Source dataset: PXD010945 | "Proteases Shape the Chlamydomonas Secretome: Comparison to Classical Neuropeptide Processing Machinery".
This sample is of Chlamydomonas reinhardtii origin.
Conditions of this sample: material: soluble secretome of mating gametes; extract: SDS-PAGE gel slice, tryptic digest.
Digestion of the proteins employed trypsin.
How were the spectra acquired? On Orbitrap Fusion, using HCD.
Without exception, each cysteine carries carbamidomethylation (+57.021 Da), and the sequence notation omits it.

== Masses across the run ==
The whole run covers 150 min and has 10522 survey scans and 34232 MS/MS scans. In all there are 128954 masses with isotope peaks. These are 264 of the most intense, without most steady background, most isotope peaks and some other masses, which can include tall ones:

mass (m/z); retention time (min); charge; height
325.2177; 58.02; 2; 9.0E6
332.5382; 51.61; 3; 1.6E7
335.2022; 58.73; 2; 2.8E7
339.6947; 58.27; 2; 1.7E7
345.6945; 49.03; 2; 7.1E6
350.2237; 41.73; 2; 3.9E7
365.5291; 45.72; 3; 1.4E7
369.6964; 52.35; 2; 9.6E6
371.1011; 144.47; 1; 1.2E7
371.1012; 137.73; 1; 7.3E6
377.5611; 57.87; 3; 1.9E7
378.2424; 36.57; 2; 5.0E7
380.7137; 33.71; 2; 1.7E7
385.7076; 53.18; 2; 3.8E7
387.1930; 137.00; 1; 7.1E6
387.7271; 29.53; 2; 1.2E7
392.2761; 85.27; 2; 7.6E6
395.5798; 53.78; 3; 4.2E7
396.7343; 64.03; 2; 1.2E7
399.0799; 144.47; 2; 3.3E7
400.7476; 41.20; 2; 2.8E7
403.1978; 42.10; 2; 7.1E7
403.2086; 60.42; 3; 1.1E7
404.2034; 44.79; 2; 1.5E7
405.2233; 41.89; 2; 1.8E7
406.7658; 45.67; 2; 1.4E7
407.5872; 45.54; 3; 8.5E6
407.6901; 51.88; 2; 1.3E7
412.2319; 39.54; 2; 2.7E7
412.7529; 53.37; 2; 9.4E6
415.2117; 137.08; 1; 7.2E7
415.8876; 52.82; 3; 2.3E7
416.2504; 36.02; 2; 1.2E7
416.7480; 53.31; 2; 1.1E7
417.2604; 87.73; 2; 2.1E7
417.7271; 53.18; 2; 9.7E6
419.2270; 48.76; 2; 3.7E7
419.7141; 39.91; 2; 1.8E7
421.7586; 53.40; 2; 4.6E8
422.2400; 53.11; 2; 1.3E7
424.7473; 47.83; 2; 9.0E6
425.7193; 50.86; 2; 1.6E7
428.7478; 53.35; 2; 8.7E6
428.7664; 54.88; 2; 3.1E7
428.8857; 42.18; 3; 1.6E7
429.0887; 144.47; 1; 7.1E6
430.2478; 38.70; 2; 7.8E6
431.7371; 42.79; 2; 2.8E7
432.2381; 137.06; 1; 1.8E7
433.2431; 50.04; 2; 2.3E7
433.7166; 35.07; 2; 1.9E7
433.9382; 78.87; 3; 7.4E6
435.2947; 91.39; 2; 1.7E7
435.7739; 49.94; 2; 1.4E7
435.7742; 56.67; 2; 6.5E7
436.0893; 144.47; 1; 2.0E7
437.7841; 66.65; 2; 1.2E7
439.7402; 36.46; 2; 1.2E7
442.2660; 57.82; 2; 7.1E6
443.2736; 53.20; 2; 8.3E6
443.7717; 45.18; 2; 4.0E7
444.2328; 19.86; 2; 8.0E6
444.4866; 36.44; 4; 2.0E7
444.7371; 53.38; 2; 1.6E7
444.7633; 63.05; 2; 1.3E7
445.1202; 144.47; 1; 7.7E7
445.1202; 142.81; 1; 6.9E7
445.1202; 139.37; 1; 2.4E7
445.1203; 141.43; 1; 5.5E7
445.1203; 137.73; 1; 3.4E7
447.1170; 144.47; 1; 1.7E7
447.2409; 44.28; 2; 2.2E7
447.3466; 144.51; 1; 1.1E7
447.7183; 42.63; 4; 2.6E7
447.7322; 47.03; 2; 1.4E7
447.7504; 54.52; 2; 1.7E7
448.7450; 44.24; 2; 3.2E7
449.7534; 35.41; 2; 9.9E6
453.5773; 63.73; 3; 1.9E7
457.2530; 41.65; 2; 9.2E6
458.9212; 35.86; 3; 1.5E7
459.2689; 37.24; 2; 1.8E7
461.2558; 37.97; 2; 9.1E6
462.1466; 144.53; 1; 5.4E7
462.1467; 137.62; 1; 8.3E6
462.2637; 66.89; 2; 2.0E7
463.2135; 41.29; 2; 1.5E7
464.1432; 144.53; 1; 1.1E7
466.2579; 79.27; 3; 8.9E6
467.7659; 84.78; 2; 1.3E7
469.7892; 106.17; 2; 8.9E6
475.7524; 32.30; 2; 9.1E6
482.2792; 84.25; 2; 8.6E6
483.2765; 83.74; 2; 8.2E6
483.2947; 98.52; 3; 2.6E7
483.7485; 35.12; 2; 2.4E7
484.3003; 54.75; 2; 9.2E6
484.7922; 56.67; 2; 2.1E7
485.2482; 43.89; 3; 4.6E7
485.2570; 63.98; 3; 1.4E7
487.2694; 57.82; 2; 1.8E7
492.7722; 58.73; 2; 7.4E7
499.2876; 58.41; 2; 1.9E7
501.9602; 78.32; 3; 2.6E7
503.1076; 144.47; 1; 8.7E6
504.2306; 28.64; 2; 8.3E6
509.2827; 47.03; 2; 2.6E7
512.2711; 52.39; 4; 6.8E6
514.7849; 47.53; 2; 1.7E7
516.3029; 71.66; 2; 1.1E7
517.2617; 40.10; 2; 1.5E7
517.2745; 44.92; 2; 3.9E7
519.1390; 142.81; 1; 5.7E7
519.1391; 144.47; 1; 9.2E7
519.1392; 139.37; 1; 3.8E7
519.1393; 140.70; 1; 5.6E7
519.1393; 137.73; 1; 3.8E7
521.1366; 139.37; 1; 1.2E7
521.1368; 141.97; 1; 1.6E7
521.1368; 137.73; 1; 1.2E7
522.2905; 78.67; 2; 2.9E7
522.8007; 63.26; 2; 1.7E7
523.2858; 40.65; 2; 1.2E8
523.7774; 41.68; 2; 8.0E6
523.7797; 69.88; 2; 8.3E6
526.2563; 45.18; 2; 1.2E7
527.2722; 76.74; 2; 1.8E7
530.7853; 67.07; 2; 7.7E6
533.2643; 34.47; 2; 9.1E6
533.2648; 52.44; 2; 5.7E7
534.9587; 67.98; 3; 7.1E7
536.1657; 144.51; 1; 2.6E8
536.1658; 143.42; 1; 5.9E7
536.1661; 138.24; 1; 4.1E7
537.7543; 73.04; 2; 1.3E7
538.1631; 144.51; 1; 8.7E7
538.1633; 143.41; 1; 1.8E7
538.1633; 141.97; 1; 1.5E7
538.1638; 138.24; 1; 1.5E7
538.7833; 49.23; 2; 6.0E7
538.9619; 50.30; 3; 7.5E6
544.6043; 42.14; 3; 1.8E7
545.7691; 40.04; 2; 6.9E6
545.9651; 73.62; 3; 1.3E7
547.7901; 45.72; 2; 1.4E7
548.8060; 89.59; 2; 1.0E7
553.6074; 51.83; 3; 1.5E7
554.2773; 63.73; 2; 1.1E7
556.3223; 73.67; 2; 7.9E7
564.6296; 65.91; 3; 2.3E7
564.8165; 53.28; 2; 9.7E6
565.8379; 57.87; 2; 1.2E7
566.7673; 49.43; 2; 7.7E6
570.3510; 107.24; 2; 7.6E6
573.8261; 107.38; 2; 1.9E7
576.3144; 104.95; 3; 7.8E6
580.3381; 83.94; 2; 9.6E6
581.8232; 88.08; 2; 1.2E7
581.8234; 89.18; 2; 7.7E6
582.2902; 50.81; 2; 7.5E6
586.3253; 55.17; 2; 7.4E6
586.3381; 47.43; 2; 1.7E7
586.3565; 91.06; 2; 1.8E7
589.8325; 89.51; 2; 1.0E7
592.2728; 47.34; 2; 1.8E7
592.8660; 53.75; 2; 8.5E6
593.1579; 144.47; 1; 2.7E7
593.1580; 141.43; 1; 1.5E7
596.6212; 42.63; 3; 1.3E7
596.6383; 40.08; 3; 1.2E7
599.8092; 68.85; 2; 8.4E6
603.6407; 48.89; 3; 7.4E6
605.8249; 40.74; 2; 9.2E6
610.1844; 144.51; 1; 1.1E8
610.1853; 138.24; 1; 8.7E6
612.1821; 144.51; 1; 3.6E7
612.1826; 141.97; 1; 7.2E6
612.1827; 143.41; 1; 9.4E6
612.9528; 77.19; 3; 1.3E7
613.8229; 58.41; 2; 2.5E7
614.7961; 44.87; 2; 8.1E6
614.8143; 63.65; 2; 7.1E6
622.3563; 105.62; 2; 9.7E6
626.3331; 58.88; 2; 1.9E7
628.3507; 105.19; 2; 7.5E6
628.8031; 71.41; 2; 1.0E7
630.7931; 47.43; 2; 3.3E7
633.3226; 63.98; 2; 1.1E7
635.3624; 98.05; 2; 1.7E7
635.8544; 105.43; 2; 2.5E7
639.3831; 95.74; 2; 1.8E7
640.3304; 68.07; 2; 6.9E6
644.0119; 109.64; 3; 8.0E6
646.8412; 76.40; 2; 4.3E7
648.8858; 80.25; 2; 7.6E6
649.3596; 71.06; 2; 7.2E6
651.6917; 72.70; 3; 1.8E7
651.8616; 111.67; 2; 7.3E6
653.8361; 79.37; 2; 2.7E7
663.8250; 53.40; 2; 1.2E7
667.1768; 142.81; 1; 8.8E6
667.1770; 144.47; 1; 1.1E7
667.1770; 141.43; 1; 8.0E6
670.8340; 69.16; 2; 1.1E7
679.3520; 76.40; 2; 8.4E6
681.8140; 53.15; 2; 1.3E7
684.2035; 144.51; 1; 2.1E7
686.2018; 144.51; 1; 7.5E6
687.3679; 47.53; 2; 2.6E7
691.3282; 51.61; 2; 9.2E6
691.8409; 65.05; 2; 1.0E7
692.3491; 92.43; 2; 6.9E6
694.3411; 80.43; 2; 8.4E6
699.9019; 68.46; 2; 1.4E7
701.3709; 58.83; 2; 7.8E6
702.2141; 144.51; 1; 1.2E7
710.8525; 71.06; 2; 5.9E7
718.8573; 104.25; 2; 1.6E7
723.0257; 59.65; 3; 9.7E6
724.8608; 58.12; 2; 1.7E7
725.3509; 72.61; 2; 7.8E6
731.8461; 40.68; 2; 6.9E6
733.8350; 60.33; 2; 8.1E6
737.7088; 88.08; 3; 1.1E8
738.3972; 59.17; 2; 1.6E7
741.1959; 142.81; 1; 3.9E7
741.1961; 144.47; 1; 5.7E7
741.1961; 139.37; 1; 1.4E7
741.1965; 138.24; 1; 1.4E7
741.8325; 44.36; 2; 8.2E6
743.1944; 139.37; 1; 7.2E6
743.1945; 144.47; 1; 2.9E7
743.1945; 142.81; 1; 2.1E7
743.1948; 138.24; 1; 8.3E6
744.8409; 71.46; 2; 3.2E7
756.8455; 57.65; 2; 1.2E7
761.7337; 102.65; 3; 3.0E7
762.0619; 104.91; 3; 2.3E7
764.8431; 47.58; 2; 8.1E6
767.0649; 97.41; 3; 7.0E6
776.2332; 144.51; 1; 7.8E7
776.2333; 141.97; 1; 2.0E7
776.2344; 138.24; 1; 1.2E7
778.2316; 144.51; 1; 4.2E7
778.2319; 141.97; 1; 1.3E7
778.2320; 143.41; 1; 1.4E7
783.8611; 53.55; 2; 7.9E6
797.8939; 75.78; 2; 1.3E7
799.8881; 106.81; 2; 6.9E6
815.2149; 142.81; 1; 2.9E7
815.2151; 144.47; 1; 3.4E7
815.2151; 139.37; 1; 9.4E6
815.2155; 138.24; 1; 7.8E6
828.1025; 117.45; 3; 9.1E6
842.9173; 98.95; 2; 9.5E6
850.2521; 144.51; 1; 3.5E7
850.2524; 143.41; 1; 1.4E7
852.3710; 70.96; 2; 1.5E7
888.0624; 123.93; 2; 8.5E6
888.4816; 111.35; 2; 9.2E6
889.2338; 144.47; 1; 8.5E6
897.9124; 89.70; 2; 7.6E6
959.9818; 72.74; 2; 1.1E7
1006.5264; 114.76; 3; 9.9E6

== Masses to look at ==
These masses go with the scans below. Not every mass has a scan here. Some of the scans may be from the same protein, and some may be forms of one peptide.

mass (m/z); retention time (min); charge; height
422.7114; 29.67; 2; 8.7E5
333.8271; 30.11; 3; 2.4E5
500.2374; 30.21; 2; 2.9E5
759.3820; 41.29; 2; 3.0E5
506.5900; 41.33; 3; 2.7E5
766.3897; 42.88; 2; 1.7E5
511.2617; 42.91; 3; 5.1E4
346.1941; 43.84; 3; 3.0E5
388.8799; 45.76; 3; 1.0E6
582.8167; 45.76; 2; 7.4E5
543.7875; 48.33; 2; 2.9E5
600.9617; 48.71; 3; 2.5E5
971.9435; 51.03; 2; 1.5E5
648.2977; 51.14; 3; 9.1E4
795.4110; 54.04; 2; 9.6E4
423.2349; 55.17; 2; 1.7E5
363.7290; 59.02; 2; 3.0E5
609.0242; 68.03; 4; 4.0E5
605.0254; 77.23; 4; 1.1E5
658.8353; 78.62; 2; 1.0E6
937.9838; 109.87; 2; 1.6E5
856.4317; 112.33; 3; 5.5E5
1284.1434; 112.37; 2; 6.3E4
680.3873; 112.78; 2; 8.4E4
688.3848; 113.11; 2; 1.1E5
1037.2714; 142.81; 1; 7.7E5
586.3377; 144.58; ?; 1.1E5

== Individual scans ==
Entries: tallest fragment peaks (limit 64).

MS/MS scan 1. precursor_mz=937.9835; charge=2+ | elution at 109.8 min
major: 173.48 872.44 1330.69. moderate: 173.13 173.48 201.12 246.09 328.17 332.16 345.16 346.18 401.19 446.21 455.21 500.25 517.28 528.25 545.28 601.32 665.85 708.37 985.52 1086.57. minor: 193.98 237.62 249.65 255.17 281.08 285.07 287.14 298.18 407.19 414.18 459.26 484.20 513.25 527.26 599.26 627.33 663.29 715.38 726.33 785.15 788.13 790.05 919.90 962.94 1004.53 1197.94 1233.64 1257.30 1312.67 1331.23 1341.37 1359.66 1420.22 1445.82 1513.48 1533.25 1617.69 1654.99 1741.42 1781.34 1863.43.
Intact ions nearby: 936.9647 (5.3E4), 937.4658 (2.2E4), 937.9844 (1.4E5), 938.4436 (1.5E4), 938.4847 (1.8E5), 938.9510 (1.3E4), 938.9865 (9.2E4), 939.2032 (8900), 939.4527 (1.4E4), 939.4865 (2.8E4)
Ion assignments: {"y5+": 601.32, "y8+ +PSS": 872.44, "y9+ +I": 985.52, "y10+ +T": 1086.57, "y11+ +F": 1233.64, "y12+ +P": 1330.69, "y12++": 665.85, "y13++ +V": 715.38, "b2+ +SL": 201.12, "b3+ +M": 332.16, "b4+ +N": 446.21, "b5+ +V": 545.28, "y12-H2O+": 1312.67, "b5-H2O+": 527.26, "b5-NH3+": 528.25, "a2+": 173.13, "a5+": 517.28, "int. MN": 246.09, "int. IPS": 298.18, "int. PFT-H2O": 328.17, "int. MNV": 345.16, "int. PFT": 346.18, "int. PDLE": 455.21, "int. PFTI": 459.26, "int. PSSPD": 484.20}
Ranked matches:
- SLMNVPFTIPSSPDLEK | 99%
Protein: Phosphoserine aminotransferase (CHLRE_07g331550v5, A8IH03)

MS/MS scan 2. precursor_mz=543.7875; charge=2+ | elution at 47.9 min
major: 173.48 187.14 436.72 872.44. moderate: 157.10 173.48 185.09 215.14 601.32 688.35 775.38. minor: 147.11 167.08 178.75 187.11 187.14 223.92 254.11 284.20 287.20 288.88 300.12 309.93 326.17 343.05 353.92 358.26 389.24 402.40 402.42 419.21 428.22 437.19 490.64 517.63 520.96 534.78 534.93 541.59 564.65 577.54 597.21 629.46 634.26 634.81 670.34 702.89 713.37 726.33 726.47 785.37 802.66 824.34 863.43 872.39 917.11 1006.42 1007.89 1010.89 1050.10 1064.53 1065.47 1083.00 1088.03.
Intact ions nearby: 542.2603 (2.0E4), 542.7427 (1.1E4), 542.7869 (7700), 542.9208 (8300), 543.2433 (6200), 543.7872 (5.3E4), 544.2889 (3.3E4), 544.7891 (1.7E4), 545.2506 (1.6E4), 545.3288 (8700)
Ion assignments: {"y1+ +K": 147.11, "y3+ +LE": 389.24, "y5+ +PD": 601.32, "y6+ +S": 688.35, "y7+ +S": 775.38, "y8+ +P": 872.44, "y8++": 436.72, "b2+ +TI": 215.14, "y6-H2O+": 670.34, "a2+": 187.14, "a3+": 284.20, "prec-H2O++": 534.78, "int. PS-CO": 157.10, "int. PS-H2O": 167.08, "int. PS": 185.09, "int. SPD": 300.12, "int. PDL": 326.17}
Ranked matches:
- TIPSSPDLEK | 99%
Protein: Phosphoserine aminotransferase (CHLRE_07g331550v5, A8IH03)

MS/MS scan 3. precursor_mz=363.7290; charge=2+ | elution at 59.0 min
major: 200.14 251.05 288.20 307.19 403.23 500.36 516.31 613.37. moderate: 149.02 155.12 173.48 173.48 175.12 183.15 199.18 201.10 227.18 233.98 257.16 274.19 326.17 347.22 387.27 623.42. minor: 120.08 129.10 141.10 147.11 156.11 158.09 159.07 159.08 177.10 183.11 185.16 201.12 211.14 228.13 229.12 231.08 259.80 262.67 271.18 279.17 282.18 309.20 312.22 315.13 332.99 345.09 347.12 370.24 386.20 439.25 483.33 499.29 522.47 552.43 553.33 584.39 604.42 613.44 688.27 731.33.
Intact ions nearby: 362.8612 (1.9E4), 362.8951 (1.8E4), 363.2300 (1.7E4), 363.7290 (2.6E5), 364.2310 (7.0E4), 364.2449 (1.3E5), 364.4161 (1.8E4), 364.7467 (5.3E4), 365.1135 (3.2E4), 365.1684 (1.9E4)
Ion assignments: nothing assigned
Ranked matches: unknown

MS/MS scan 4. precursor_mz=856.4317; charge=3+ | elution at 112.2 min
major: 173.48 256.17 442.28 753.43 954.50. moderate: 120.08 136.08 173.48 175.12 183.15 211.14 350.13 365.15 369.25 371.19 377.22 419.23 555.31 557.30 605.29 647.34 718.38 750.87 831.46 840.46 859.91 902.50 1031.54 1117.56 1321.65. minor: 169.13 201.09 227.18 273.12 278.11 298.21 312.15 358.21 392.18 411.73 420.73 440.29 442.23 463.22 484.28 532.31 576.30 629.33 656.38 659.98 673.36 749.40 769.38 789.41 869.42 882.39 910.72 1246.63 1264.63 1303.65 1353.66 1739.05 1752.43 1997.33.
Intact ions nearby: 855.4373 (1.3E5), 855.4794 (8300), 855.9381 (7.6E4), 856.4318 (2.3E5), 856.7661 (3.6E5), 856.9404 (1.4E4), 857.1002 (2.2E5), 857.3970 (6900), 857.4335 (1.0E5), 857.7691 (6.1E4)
Ion assignments: {"y1+ +R": 175.12, "y4+ +PAV": 442.28, "y5+ +D": 557.30, "y6+ +V": 656.38, "y7+ +P": 753.43, "y7++": 377.22, "y8+ +S": 840.46, "y8++": 420.73, "y9+ +N": 954.50, "y10+ +Y": 1117.56, "y11+ +F": 1264.63, "y12+ +G": 1321.65, "b3+ +AAI": 256.17, "b4+ +L": 369.25, "b5+ +Y": 532.31, "b6+ +D": 647.34, "b7+ +A": 718.38, "b8+ +I": 831.46, "b9+ +A": 902.50, "b10+ +E": 1031.54, "b12+ +SQ": 1246.63, "b13+ +G": 1303.65, "y8-H2O++": 411.73, "y16-H2O++": 859.91, "b6-H2O+": 629.33, "int. AE": 201.09, "int. IL": 227.18, "int. SQG": 273.12, "int. YN": 278.11, "int. AIL": 298.21, "int. PVD": 312.15, "int. YDA": 350.13, "int. YNS": 365.15, "int. DAIA": 371.19, "int. LYD": 392.18, "int. LYDA": 463.22, "imm F": 120.08, "imm Y": 136.08}
Ranked matches:
- AAILYDAIAESQGFYNSPVDPAVR | 99%
Protein: Phosphoserine aminotransferase (CHLRE_07g331550v5, A8IH03)

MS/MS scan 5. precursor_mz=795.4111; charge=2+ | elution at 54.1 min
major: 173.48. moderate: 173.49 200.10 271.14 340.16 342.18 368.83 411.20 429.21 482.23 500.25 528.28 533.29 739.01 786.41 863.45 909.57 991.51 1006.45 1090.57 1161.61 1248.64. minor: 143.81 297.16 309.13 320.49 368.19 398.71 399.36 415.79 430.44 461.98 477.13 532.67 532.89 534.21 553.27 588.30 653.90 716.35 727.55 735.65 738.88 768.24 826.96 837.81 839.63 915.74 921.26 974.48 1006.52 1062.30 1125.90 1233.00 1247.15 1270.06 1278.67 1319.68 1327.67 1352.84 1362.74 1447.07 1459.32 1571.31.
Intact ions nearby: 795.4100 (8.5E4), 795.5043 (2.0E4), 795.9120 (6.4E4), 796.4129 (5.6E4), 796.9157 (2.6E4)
Ion assignments: {"y5+": 533.29, "y9+": 863.45, "y10+ +Q": 991.51, "y11+ +V": 1090.57, "y12+ +A": 1161.61, "y13+ +S": 1248.64, "y14+ +A": 1319.68, "b3+ +AGA": 200.10, "b4+ +A": 271.14, "b5+ +A": 342.18, "b6+ +S": 429.21, "b7+ +A": 500.25, "y10-NH3+": 974.48, "b6-H2O+": 411.20, "b7-H2O+": 482.23, "prec-H2O++": 786.41}
Ranked matches:
- AGAAASAVQSTAASAVEK | 90%
Protein: SMP-LTD domain-containing protein (CHLRE_01g044600v5, A0A2K3E7M7)

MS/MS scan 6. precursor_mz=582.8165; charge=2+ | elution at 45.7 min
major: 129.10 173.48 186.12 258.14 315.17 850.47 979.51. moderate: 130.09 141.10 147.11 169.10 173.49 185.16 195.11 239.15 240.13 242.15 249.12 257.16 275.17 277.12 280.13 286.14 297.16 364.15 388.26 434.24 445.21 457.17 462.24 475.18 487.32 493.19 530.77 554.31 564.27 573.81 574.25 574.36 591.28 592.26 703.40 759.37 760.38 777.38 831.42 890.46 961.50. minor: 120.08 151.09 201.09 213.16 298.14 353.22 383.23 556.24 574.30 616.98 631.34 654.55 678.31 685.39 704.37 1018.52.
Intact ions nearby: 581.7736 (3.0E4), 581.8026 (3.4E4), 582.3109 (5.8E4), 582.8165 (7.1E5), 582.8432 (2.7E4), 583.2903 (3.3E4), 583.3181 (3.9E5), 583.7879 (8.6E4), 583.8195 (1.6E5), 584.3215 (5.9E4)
Ion assignments: {"y1+ +K": 147.11, "y2+ +Q": 275.17, "y3+ +I": 388.26, "y4+ +V": 487.32, "y5+ +S": 574.36, "y6+ +E": 703.40, "y7+ +F": 850.47, "y8+ +E": 979.51, "y9++ +K": 554.31, "b2+ +GK": 186.12, "b3+ +E": 315.17, "b4+ +F": 462.24, "b5+ +E": 591.28, "b6+ +S": 678.31, "b7+ +V": 777.38, "b8+ +I": 890.46, "b9+ +Q": 1018.52, "y1-H2O+": 129.10, "y1-NH3+": 130.09, "y2-H2O+": 257.16, "y2-NH3+": 258.14, "y6-H2O+": 685.39, "y8-H2O+": 961.50, "b2-NH3+": 169.10, "b3-H2O+": 297.16, "b3-NH3+": 298.14, "b4-NH3+": 445.21, "b5-NH3+": 574.25, "b7-H2O+": 759.37, "a4+": 434.24, "prec-H2O++": 573.81, "prec-NH3++": 574.30, "int. VI-CO": 185.16, "int. VI": 213.16, "int. IQ": 242.15, "int. EF-CO": 249.12, "int. EF": 277.12, "int. FES": 364.15, "int. EFES": 493.19, "imm F": 120.08}
Ranked matches:
- GKEFESVIQK | 99%
Protein: Phosphoserine aminotransferase (CHLRE_07g331550v5, A8IH03)

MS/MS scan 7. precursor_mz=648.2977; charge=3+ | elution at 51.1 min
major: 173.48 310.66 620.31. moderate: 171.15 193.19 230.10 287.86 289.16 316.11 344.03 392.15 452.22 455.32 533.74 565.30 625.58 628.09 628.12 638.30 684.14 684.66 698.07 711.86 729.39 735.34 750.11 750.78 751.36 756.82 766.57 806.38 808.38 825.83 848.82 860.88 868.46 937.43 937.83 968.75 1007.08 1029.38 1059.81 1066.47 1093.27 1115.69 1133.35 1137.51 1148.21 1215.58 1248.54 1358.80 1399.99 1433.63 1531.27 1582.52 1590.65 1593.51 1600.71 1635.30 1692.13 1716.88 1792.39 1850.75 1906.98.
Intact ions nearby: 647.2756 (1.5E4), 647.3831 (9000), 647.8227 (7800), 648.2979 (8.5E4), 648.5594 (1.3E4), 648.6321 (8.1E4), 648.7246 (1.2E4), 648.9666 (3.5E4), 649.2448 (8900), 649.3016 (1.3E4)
Ion assignments: {"y3+ +GGR": 289.16, "y4+ +Y": 452.22, "y6+ +PA": 620.31, "y6++": 310.66, "y7+ +D": 735.34, "y8+ +A": 806.38, "b6+": 565.30, "b8+ +GE": 751.36, "b9+ +G": 808.38, "b10+ +E": 937.43, "b11+ +E": 1066.47, "b12+ +A": 1137.51, "int. EGE": 316.11}
Ranked matches:
- VPEPAAGEGEEAADPAYGGR | 98%
Protein: non-specific serine/threonine protein kinase (CHLRE_12g549750v5, A8IYG8)

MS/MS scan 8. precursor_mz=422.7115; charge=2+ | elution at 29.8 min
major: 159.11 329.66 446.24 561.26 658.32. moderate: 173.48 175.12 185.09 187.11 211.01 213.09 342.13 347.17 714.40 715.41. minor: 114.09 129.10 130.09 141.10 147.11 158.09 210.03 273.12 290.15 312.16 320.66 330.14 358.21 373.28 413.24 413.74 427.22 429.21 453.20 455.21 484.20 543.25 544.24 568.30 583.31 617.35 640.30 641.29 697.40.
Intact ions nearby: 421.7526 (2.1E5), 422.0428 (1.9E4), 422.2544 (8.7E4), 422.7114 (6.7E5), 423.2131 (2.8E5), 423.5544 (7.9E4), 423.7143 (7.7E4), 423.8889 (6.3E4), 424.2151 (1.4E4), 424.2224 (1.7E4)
Ion assignments: {"y1+ +R": 175.12, "y2+ +D": 290.15, "y3+ +G": 347.17, "y4+ +V": 446.24, "y5+ +D": 561.26, "y6+ +P": 658.32, "y6++": 329.66, "b2+ +SV": 187.11, "y1-NH3+": 158.09, "y2-NH3+": 273.12, "y3-NH3+": 330.14, "y4-NH3+": 429.21, "y5-H2O+": 543.25, "y5-NH3+": 544.24, "y6-H2O+": 640.30, "y6-NH3+": 641.29, "y6-H2O++": 320.66, "a2+": 159.11, "int. PD-CO": 185.09, "int. PD": 213.09, "int. VPD": 312.16, "int. PDVGD": 484.20}
Ranked matches:
- SVPDVGDR | 99%
Protein: Phosphoserine aminotransferase (CHLRE_07g331550v5, A8IH03)

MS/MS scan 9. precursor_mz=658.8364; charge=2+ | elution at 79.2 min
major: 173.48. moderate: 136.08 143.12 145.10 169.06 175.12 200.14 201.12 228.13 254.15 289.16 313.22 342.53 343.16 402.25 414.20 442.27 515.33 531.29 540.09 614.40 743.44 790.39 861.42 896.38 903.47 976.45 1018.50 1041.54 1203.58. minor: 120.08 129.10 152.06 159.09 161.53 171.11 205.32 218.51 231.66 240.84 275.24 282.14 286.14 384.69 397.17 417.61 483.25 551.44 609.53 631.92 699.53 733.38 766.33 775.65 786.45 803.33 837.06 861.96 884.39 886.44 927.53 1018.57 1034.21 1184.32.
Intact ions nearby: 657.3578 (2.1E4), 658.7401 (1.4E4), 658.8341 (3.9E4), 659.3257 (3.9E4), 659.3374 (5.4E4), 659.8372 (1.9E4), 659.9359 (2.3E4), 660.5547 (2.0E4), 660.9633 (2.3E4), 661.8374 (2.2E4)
Ion assignments: {"y1+ +R": 175.12, "y2+ +N": 289.16, "y3+ +L": 402.25, "y4+ +E": 531.29, "y6+ +MQ": 790.39, "y7+ +A": 861.42, "y8+ +D": 976.45, "y11+ +GGL": 1203.58, "b2+ +LG": 171.11, "b3+ +G": 228.13, "a2+": 143.12, "a3+": 200.14, "int. GLD": 286.14, "int. GGLD": 343.16}
Ranked matches:
- LGGLDAMQELNR | 99%
Protein: Phosphoserine aminotransferase (CHLRE_07g331550v5, A8IH03)

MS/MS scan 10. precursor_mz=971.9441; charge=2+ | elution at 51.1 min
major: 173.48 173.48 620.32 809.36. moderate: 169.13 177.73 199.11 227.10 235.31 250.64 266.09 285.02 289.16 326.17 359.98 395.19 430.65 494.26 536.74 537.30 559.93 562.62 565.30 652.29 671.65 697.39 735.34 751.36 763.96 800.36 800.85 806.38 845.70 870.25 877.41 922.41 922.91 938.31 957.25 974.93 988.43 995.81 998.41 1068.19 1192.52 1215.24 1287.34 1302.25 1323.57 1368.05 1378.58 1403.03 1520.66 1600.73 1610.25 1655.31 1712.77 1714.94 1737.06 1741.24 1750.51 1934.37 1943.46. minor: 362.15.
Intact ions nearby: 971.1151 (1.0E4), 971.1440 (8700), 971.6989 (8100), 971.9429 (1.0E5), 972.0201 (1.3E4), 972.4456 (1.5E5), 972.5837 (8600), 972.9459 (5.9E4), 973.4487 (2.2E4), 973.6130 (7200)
Same neutral mass as scan 7, at another charge and at about the same time. The peaks in common include scan 7's b6+, b8+, y3+, y6+, y7+ and y8+.
Ion assignments: {"y3+ +GGR": 289.16, "y6+ +PAY": 620.32, "y7+ +D": 735.34, "y8+ +A": 806.38, "y9+ +A": 877.41, "y12+ +GEE": 1192.52, "y14+ +GE": 1378.58, "y16+ +AA": 1520.66, "y17++ +P": 809.36, "y19++ +PE": 922.41, "b3+ +VPE": 326.17, "b5+ +PA": 494.26, "b6+ +A": 565.30, "b8+ +GE": 751.36, "b14+": 1323.57, "y17-H2O++": 800.36, "a2+": 169.13, "a6+": 537.30, "int. PE-CO": 199.11, "int. PE": 227.10, "int. PEPA": 395.19, "y17-H2O++ isotope": 800.85, "y19++ isotope": 922.91}
Ranked matches:
- VPEPAAGEGEEAADPAYGGR | 99%
Protein: non-specific serine/threonine protein kinase (CHLRE_12g549750v5, A8IYG8)

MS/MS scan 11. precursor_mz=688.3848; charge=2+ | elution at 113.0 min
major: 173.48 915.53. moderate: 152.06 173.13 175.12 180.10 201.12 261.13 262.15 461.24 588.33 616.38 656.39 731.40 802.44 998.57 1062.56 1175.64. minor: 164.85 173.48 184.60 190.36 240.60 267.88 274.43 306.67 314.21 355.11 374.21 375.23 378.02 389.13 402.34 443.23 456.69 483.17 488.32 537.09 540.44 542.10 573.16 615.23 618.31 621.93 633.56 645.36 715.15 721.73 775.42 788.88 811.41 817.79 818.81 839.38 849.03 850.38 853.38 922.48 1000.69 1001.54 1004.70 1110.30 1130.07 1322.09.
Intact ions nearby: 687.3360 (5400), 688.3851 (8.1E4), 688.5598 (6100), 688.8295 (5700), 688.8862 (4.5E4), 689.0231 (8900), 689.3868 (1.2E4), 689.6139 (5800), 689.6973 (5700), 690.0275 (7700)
Ion assignments: {"y1+ +R": 175.12, "y2+ +S": 262.15, "y3+ +L": 375.23, "y4+ +L": 488.32, "y5+ +Q": 616.38, "y6+ +D": 731.40, "y7+ +A": 802.44, "y8+ +L": 915.53, "y9+ +M(+15.99)": 1062.56, "y10+ +L": 1175.64, "y10++": 588.33, "b2+ +TV": 201.12, "b3+ +L": 314.21, "b4+ +M(+15.99)": 461.24, "b6+ +LA": 645.36, "b9+ +DQL": 1001.54, "y9-CH4SO+": 998.57, "b4-H2O+": 443.23, "a2+": 173.13, "prec-CH4SO++": 656.39, "int. LM(+15.99)L": 374.21}
Ranked matches:
- TVLM(+15.99)LADQLLSR | 99%
Protein: non-specific serine/threonine protein kinase (CHLRE_12g549750v5, A8IYG8)

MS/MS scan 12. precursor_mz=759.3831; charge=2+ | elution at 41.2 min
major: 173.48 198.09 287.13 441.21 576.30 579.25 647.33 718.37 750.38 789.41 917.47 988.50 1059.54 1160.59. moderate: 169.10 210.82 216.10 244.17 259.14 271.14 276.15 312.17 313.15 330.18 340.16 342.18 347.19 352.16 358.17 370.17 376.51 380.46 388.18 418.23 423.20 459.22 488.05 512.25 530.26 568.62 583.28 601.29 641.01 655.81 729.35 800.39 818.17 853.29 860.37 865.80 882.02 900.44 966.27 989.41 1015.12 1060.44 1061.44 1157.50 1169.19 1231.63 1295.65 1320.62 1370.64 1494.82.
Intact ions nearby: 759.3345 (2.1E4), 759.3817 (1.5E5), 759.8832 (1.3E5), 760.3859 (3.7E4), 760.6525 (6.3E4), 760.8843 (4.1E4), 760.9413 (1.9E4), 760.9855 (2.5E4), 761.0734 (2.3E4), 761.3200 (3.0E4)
Ion assignments: {"y2+ +EK": 276.15, "y3+ +A": 347.19, "y4+ +A": 418.23, "y6+ +GT": 576.30, "y7+ +A": 647.33, "y8+ +A": 718.37, "y9+ +A": 789.41, "y10+ +Q": 917.47, "y11+ +A": 988.50, "y12+ +A": 1059.54, "y13+ +T": 1160.59, "y14+ +A": 1231.63, "b3+ +ASG": 216.10, "b4+ +A": 287.13, "b5+ +A": 358.17, "b6+ +T": 459.22, "b7+ +A": 530.26, "b8+ +A": 601.29, "b9+ +Q": 729.35, "b10+ +A": 800.39, "y10-NH3+": 900.44, "b3-H2O+": 198.09, "b5-H2O+": 340.16, "b6-H2O+": 441.21, "b7-H2O+": 512.25, "b8-H2O+": 583.28, "a4+": 259.14, "a5+": 330.18, "prec-H2O++": 750.38, "int. AAQ": 271.14, "int. AAQA": 342.18}
Ranked matches:
- ASGAATAAQAAAGTAAEK | 99%
Protein: SMP-LTD domain-containing protein (CHLRE_01g044600v5, A0A2K3E7M7)

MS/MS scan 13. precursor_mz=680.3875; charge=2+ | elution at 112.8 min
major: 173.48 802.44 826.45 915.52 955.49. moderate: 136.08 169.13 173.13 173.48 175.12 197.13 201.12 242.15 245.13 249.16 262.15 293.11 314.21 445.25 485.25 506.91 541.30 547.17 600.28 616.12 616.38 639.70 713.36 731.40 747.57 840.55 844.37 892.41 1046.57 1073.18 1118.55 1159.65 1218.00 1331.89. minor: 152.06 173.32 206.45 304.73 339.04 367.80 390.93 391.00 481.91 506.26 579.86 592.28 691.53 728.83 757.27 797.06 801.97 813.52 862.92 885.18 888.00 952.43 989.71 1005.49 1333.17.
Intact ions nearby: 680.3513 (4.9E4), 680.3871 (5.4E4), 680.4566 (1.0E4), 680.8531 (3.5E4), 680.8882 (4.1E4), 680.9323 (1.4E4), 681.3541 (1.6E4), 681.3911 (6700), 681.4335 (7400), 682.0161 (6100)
Relative to scan 11, the neutral mass is about 15.99 Da lighter. Recurring here: that scan's b2+, b3+, y1+, y2+, y5+, y6+, y7+ and y8+. Moved by the same mass: scan 11's b4+ to 445.25, y9+ to 1046.57, y10+ to 1159.65.
Ion assignments: {"y1+ +R": 175.12, "y2+ +S": 262.15, "y5+ +QLL": 616.38, "y6+ +D": 731.40, "y7+ +A": 802.44, "y8+ +L": 915.52, "y9+ +M": 1046.57, "y10+ +L": 1159.65, "b2+ +TV": 201.12, "b3+ +L": 314.21, "b4+ +M": 445.25, "a2+": 173.13}
Ranked matches:
- TVLMLADQLLSR | 99%
Protein: non-specific serine/threonine protein kinase (CHLRE_12g549750v5, A8IYG8)
Probable co-eluting peptide: GALYEIIDFYR (2+), giving b3+ 242.15, y3+ 485.25, y4+ 600.28, y5+ 713.36, y6+ 826.45, y7+ 955.49, y8+ 1118.55

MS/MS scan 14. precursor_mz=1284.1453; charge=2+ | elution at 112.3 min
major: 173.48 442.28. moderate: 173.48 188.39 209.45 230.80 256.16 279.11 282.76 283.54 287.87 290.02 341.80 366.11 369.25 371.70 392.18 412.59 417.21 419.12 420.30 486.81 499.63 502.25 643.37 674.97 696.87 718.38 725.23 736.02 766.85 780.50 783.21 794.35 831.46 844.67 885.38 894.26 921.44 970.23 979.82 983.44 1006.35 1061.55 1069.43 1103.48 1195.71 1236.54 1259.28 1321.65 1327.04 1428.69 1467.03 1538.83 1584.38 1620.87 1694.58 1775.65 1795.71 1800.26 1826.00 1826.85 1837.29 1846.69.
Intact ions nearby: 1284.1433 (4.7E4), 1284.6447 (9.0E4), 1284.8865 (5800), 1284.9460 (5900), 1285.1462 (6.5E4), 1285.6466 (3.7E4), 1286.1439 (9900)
The same neutral mass as scan 4, at another charge and at about the same time. Shared peaks include that scan's b3+, b4+, b7+, b8+, y4+ and y12+.
Ion assignments: {"y4+": 442.28, "y12+": 1321.65, "b3+ +AAI": 256.16, "b4+ +L": 369.25, "b7+ +YDA": 718.38, "b8+ +I": 831.46}
Ranked matches:
- AAILYDAIAESQGFYNSPVDPAVR | 90%
Protein: Phosphoserine aminotransferase (CHLRE_07g331550v5, A8IH03)

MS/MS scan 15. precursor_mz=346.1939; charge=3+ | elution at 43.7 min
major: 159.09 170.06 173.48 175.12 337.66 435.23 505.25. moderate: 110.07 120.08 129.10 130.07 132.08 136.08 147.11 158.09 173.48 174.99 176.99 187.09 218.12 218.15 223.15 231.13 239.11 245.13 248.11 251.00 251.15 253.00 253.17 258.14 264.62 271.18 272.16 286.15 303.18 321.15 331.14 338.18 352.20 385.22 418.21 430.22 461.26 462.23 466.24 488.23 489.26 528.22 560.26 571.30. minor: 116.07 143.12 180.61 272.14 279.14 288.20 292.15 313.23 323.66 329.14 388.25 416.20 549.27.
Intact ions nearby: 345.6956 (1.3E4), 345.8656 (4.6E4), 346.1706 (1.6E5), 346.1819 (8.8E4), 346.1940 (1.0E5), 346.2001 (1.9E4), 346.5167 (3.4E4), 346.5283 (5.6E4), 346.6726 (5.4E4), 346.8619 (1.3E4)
Ion assignments: {"y1+ +R": 175.12, "y2+ +Y": 338.18, "y3+ +P": 435.23, "y3++": 218.12, "b2+ +TH": 239.11, "b3+ +I": 352.20, "b4+ +H": 489.26, "b4++": 245.13, "y1-NH3+": 158.09, "y2-NH3+": 321.15, "y3-NH3+": 418.21, "a4+": 461.26, "imm H": 110.07, "imm Y": 136.08}
Ranked matches:
- THIHIPYR | 99%
Protein: non-specific serine/threonine protein kinase (CHLRE_12g549750v5, A8IYG8)

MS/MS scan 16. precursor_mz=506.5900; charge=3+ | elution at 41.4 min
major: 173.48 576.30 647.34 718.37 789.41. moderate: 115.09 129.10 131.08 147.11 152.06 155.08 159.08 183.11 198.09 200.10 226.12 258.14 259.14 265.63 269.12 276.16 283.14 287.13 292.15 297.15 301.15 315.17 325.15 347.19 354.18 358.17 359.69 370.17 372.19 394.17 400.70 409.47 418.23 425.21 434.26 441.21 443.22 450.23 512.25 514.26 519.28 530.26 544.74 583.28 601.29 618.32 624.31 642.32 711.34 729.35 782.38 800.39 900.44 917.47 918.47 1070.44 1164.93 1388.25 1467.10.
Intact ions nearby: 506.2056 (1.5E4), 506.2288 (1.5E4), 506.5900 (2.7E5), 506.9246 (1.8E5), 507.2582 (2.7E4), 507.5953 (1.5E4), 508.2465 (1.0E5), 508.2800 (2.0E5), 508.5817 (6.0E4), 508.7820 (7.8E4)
The same neutral mass as scan 12, in a different charge state and at about the same time. The peaks in common include scan 12's y2+, y3+, y4+, y6+, y7+, y8+, y9+ and y10+.
Ion assignments: {"y1+ +K": 147.11, "y2+ +E": 276.16, "y3+ +A": 347.19, "y4+ +A": 418.23, "y5+ +T": 519.28, "y6+ +G": 576.30, "y7+ +A": 647.34, "y8+ +A": 718.37, "y8++": 359.69, "y9+ +A": 789.41, "y10+ +Q": 917.47, "b2+ +AS": 159.08, "b4+ +GA": 287.13, "b5+ +A": 358.17, "b7+ +TA": 530.26, "b8+ +A": 601.29, "b9+ +Q": 729.35, "b10+ +A": 800.39, "y1-H2O+": 129.10, "y2-H2O+": 258.14, "y7-H2O++": 315.17, "y10-NH3+": 900.44, "y10-H2O++": 450.23, "b3-H2O+": 198.09, "b4-H2O+": 269.12, "b6-H2O+": 441.21, "b7-H2O+": 512.25, "b8-H2O+": 583.28, "b9-H2O+": 711.34, "b10-H2O+": 782.38, "a2+": 131.08, "a4+": 259.14, "int. AQ": 200.10, "int. GAAT": 301.15, "int. TAAQ": 372.19, "y10+ isotope": 918.47}
Ranked matches:
- ASGAATAAQAAAGTAAEK | 99%
Protein: SMP-LTD domain-containing protein (CHLRE_01g044600v5, A0A2K3E7M7)

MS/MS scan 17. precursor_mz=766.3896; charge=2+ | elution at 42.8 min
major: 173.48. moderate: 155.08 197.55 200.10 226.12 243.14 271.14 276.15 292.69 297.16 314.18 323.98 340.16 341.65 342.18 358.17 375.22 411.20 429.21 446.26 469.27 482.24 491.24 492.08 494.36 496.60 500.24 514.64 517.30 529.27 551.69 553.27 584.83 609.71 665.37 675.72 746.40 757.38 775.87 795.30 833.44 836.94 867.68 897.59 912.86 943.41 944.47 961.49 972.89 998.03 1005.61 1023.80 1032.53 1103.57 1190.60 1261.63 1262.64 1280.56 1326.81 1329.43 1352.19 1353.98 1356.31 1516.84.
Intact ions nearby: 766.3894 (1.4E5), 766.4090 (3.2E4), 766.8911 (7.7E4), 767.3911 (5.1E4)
Ion assignments: {"y2+ +EK": 276.15, "y3+ +V": 375.22, "y4+ +A": 446.26, "y5+ +A": 517.30, "y8+ +SAA": 746.40, "y9+ +S": 833.44, "y10+ +Q": 961.49, "y11+ +A": 1032.53, "y12+ +A": 1103.57, "y13+ +S": 1190.60, "y14+ +A": 1261.63, "b3+ +AGA": 200.10, "b4+ +A": 271.14, "b5+ +A": 342.18, "b6+ +S": 429.21, "b7+ +A": 500.24, "y10-NH3+": 944.47, "b6-H2O+": 411.20, "b7-H2O+": 482.24, "b8-H2O+": 553.27, "a4+": 243.14, "a5+": 314.18, "prec-H2O++": 757.38, "int. SAAQ": 358.17}
Ranked matches:
- AGAAASAAQSSAAAAVEK | 99%
Protein: SMP-LTD domain-containing protein (CHLRE_01g044600v5, A0A2K3E7M7)

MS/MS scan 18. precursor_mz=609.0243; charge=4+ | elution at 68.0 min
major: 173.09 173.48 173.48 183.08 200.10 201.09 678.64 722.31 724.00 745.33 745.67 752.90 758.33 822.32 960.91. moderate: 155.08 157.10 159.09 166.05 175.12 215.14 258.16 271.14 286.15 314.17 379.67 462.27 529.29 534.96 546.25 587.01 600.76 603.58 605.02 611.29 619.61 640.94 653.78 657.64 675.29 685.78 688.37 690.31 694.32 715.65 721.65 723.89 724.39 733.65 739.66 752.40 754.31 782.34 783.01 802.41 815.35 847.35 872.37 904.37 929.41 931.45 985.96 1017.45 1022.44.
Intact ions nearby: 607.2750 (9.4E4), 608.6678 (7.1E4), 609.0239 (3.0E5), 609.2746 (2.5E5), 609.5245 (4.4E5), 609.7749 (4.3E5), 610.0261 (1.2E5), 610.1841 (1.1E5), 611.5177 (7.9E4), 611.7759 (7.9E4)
Ion assignments: {"y1+ +R": 175.12, "y6+": 822.32, "y8+ +SI": 1022.44, "y12++": 685.78, "y13++ +H": 754.31, "y14++ +W": 847.35, "y15++ +N": 904.37, "y16++ +L": 960.91, "y16+++": 640.94, "y17++ +L": 1017.45, "y17+++": 678.64, "y18+++ +E": 721.65, "y19+++ +A": 745.33, "b2+ +AQ": 200.10, "b3+ +A": 271.14, "y12-CH4SO++": 653.78, "y13-CH4SO++": 722.31, "y14-CH4SO++": 815.35, "y15-CH4SO++": 872.37, "b2-NH3+": 183.08, "int. AEL": 314.17, "imm W": 159.09, "y19+++ isotope": 745.67}
Ranked matches:
- AQAELLNWHGSGM(+15.99)SIMEM(+31.99)SHR | 50%
- AQAELLNWHGSGM(+15.99)SIM(+31.99)EMSHR | 20%
- AQAELLNWHGSGMSIM(+31.99)EM(+15.99)SHR | 15%
The peaks do not settle the modification site.
Protein: Phosphoserine aminotransferase (CHLRE_07g331550v5, A8IH03)

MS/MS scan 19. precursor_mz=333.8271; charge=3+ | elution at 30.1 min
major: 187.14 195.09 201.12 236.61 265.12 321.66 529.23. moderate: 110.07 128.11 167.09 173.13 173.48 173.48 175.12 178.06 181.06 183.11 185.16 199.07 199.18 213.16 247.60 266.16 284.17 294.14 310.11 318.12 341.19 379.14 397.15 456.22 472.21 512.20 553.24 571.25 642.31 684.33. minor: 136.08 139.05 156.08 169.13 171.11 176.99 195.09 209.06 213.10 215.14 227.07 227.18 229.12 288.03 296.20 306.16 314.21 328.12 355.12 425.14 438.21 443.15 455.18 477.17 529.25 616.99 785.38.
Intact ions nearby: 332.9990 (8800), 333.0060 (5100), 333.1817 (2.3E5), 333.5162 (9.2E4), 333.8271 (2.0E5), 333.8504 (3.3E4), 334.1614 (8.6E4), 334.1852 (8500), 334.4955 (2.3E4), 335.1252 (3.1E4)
Ion assignments: {"y1+ +R": 175.12, "y3+ +HC": 472.21, "y3++": 236.61, "y4+ +G": 529.23, "y4++": 265.12, "y5+ +I": 642.31, "y5++": 321.66, "y2-NH3+": 318.12, "y3-NH3+": 455.18, "y4-NH3+": 512.20, "b2-H2O+": 227.07, "int. GH-CO": 167.09, "int. IG": 171.11, "int. GH": 195.09, "int. LI-CO": 199.18, "int. DL-CO": 201.12, "int. LI": 227.18, "int. DL": 229.12, "int. GHC": 355.12, "imm H": 110.07}
Ranked matches:
- EDLIGHCR | 99%
Protein: Phosphoserine aminotransferase (CHLRE_07g331550v5, A8IH03)

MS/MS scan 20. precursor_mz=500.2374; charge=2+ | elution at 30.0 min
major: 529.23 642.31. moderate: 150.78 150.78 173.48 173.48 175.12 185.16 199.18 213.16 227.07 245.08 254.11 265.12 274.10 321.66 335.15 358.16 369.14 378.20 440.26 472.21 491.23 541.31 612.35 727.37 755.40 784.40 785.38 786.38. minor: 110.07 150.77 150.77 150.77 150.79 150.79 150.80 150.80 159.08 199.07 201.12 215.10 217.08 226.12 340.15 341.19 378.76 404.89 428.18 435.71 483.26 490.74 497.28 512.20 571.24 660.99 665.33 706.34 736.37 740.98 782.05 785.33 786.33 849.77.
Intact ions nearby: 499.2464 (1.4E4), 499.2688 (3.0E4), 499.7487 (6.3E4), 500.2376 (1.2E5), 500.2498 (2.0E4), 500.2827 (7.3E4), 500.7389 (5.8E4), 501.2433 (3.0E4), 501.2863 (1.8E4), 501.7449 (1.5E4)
Same neutral mass as scan 19, in a different charge state and at about the same time. The peaks in common include that scan's y1+, y3+, y4+, y4++, y5+ and y5++.
Ion assignments: {"y1+ +R": 175.12, "y2+ +C": 335.15, "y3+ +H": 472.21, "y4+ +G": 529.23, "y4++": 265.12, "y5+ +I": 642.31, "y5++": 321.66, "y6+ +L": 755.40, "y6++": 378.20, "y7++ +D": 435.71, "b2+ +ED": 245.08, "b3+ +L": 358.16, "b6+ +IGH": 665.33, "y4-NH3+": 512.20, "b2-H2O+": 227.07, "b3-H2O+": 340.15, "a2+": 217.08, "prec-H2O++": 491.23, "imm H": 110.07}
Ranked matches:
- EDLIGHCR | 99%
Protein: Phosphoserine aminotransferase (CHLRE_07g331550v5, A8IH03)

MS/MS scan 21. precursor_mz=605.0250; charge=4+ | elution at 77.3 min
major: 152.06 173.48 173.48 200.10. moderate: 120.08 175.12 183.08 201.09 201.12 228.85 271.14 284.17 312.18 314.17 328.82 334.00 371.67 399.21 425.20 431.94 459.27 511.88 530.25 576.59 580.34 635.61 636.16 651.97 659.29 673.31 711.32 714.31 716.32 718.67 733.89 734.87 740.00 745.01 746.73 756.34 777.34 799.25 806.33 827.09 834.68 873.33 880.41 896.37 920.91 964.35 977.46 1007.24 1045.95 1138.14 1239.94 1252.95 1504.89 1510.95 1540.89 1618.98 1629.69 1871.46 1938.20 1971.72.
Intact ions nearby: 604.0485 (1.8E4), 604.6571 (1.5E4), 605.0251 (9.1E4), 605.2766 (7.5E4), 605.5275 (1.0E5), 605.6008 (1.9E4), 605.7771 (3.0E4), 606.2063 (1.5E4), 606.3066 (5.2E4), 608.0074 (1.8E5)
Ion assignments: {"y1+ +R": 175.12, "y2+ +H": 312.18, "y3+ +S": 399.21, "y4+ +M": 530.25, "y5+ +E": 659.29, "y6+ +M(+15.99)": 806.33, "y15++": 896.37, "y16+++ +L": 635.61, "y17+++ +L": 673.31, "y18+++ +E": 716.32, "y19+++ +A": 740.00, "b2+ +AQ": 200.10, "b3+ +A": 271.14, "b2-NH3+": 183.08, "int. AEL": 314.17}
Ranked matches:
- AQAELLNWHGSGM(+15.99)SIM(+15.99)EMSHR | 99%
Protein: Phosphoserine aminotransferase (CHLRE_07g331550v5, A8IH03)

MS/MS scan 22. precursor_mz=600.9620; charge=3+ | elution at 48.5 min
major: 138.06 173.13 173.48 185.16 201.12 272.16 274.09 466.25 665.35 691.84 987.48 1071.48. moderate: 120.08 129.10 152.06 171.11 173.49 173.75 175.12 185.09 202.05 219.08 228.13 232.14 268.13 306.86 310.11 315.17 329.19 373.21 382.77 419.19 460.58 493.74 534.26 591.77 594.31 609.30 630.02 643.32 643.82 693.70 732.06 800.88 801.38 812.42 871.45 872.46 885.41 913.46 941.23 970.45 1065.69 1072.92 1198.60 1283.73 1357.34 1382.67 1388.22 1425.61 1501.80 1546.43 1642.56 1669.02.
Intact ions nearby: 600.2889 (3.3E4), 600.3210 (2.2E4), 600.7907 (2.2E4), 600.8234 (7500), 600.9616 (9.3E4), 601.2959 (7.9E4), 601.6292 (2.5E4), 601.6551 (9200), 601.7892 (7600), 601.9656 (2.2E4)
Ion assignments: {"y1+ +R": 175.12, "y2+ +G": 232.14, "y4+ +PH": 466.25, "y5+ +Q": 594.31, "y6+ +A": 665.35, "y7+ +F": 812.42, "y8+ +T": 913.46, "y11+ +PTS": 1198.60, "y12++ +S": 643.32, "y13+ +P": 1382.67, "y13++": 691.84, "y15++ +AM(+15.99)": 800.88, "y15+++": 534.26, "b2+ +TV": 201.12, "b3+ +A": 272.16, "b4+ +M(+15.99)": 419.19, "b8+": 801.38, "a2+": 173.13, "int. VA": 171.11, "int. PS": 185.09, "int. AM(+15.99)": 219.08, "imm F": 120.08, "y12++ isotope": 643.82}
Ranked matches:
- TVAM(+15.99)PSPTSTFAQPHGR | 99%
Protein: Phosphoserine aminotransferase (CHLRE_07g331550v5, A8IH03)

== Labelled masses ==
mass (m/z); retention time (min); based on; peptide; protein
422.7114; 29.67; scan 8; SVPDVGDR; Phosphoserine aminotransferase (A8IH03)
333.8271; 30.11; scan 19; EDLIGHCR; Phosphoserine aminotransferase (A8IH03)
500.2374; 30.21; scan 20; EDLIGHCR; Phosphoserine aminotransferase (A8IH03)
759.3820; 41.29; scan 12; ASGAATAAQAAAGTAAEK; SMP-LTD domain-containing protein (A0A2K3E7M7)
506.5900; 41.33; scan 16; ASGAATAAQAAAGTAAEK; SMP-LTD domain-containing protein (A0A2K3E7M7)
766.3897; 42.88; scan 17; AGAAASAAQSSAAAAVEK; SMP-LTD domain-containing protein (A0A2K3E7M7)
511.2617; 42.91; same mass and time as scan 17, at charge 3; AGAAASAAQSSAAAAVEK; SMP-LTD domain-containing protein (A0A2K3E7M7)
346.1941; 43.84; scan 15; THIHIPYR; non-specific serine/threonine protein kinase (A8IYG8)
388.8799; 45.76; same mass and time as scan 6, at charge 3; GKEFESVIQK; Phosphoserine aminotransferase (A8IH03)
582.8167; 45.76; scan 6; GKEFESVIQK; Phosphoserine aminotransferase (A8IH03)
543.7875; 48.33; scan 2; TIPSSPDLEK; Phosphoserine aminotransferase (A8IH03)
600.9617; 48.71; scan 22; TVAM(+15.99)PSPTSTFAQPHGR; Phosphoserine aminotransferase (A8IH03)
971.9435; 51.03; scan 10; VPEPAAGEGEEAADPAYGGR; non-specific serine/threonine protein kinase (A8IYG8)
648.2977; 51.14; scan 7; VPEPAAGEGEEAADPAYGGR; non-specific serine/threonine protein kinase (A8IYG8)
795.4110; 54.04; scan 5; AGAAASAVQSTAASAVEK; SMP-LTD domain-containing protein (A0A2K3E7M7)
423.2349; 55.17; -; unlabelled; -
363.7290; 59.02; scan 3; unlabelled; -
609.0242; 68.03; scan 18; AQAELLNWHGSGM(+15.99)SIMEM(+31.99)SHR (site uncertain); Phosphoserine aminotransferase (A8IH03)
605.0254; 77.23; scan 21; AQAELLNWHGSGM(+15.99)SIM(+15.99)EMSHR; Phosphoserine aminotransferase (A8IH03)
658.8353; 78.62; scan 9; LGGLDAMQELNR; Phosphoserine aminotransferase (A8IH03)
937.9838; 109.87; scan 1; SLMNVPFTIPSSPDLEK; Phosphoserine aminotransferase (A8IH03)
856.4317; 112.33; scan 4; AAILYDAIAESQGFYNSPVDPAVR; Phosphoserine aminotransferase (A8IH03)
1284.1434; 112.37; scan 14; AAILYDAIAESQGFYNSPVDPAVR; Phosphoserine aminotransferase (A8IH03)
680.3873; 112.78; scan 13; TVLMLADQLLSR; non-specific serine/threonine protein kinase (A8IYG8)
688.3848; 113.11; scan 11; TVLM(+15.99)LADQLLSR; non-specific serine/threonine protein kinase (A8IYG8)
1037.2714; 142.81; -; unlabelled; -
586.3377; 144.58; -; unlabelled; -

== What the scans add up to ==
- Scans 1, 2, 4, 6, 8, 9, 14, 18, 19, 20, 21 and 22: 9 peptides of Phosphoserine aminotransferase (CHLRE_07g331550v5, A8IH03). These scans cover residues 32-48, 67-97, 202-209, 252-259, 299-310 and 313-353 of its 405 residues.
- Scans 5, 12, 16 and 17: 3 peptides of SMP-LTD domain-containing protein (CHLRE_01g044600v5, A0A2K3E7M7). These scans cover residues 166-183 and 220-255 of its 1441 residues.
- Scans 7, 10, 11, 13 and 15: 3 peptides of non-specific serine/threonine protein kinase (CHLRE_12g549750v5, A8IYG8). These scans cover residues 106-117, 163-170 and 311-330 of its 333 residues.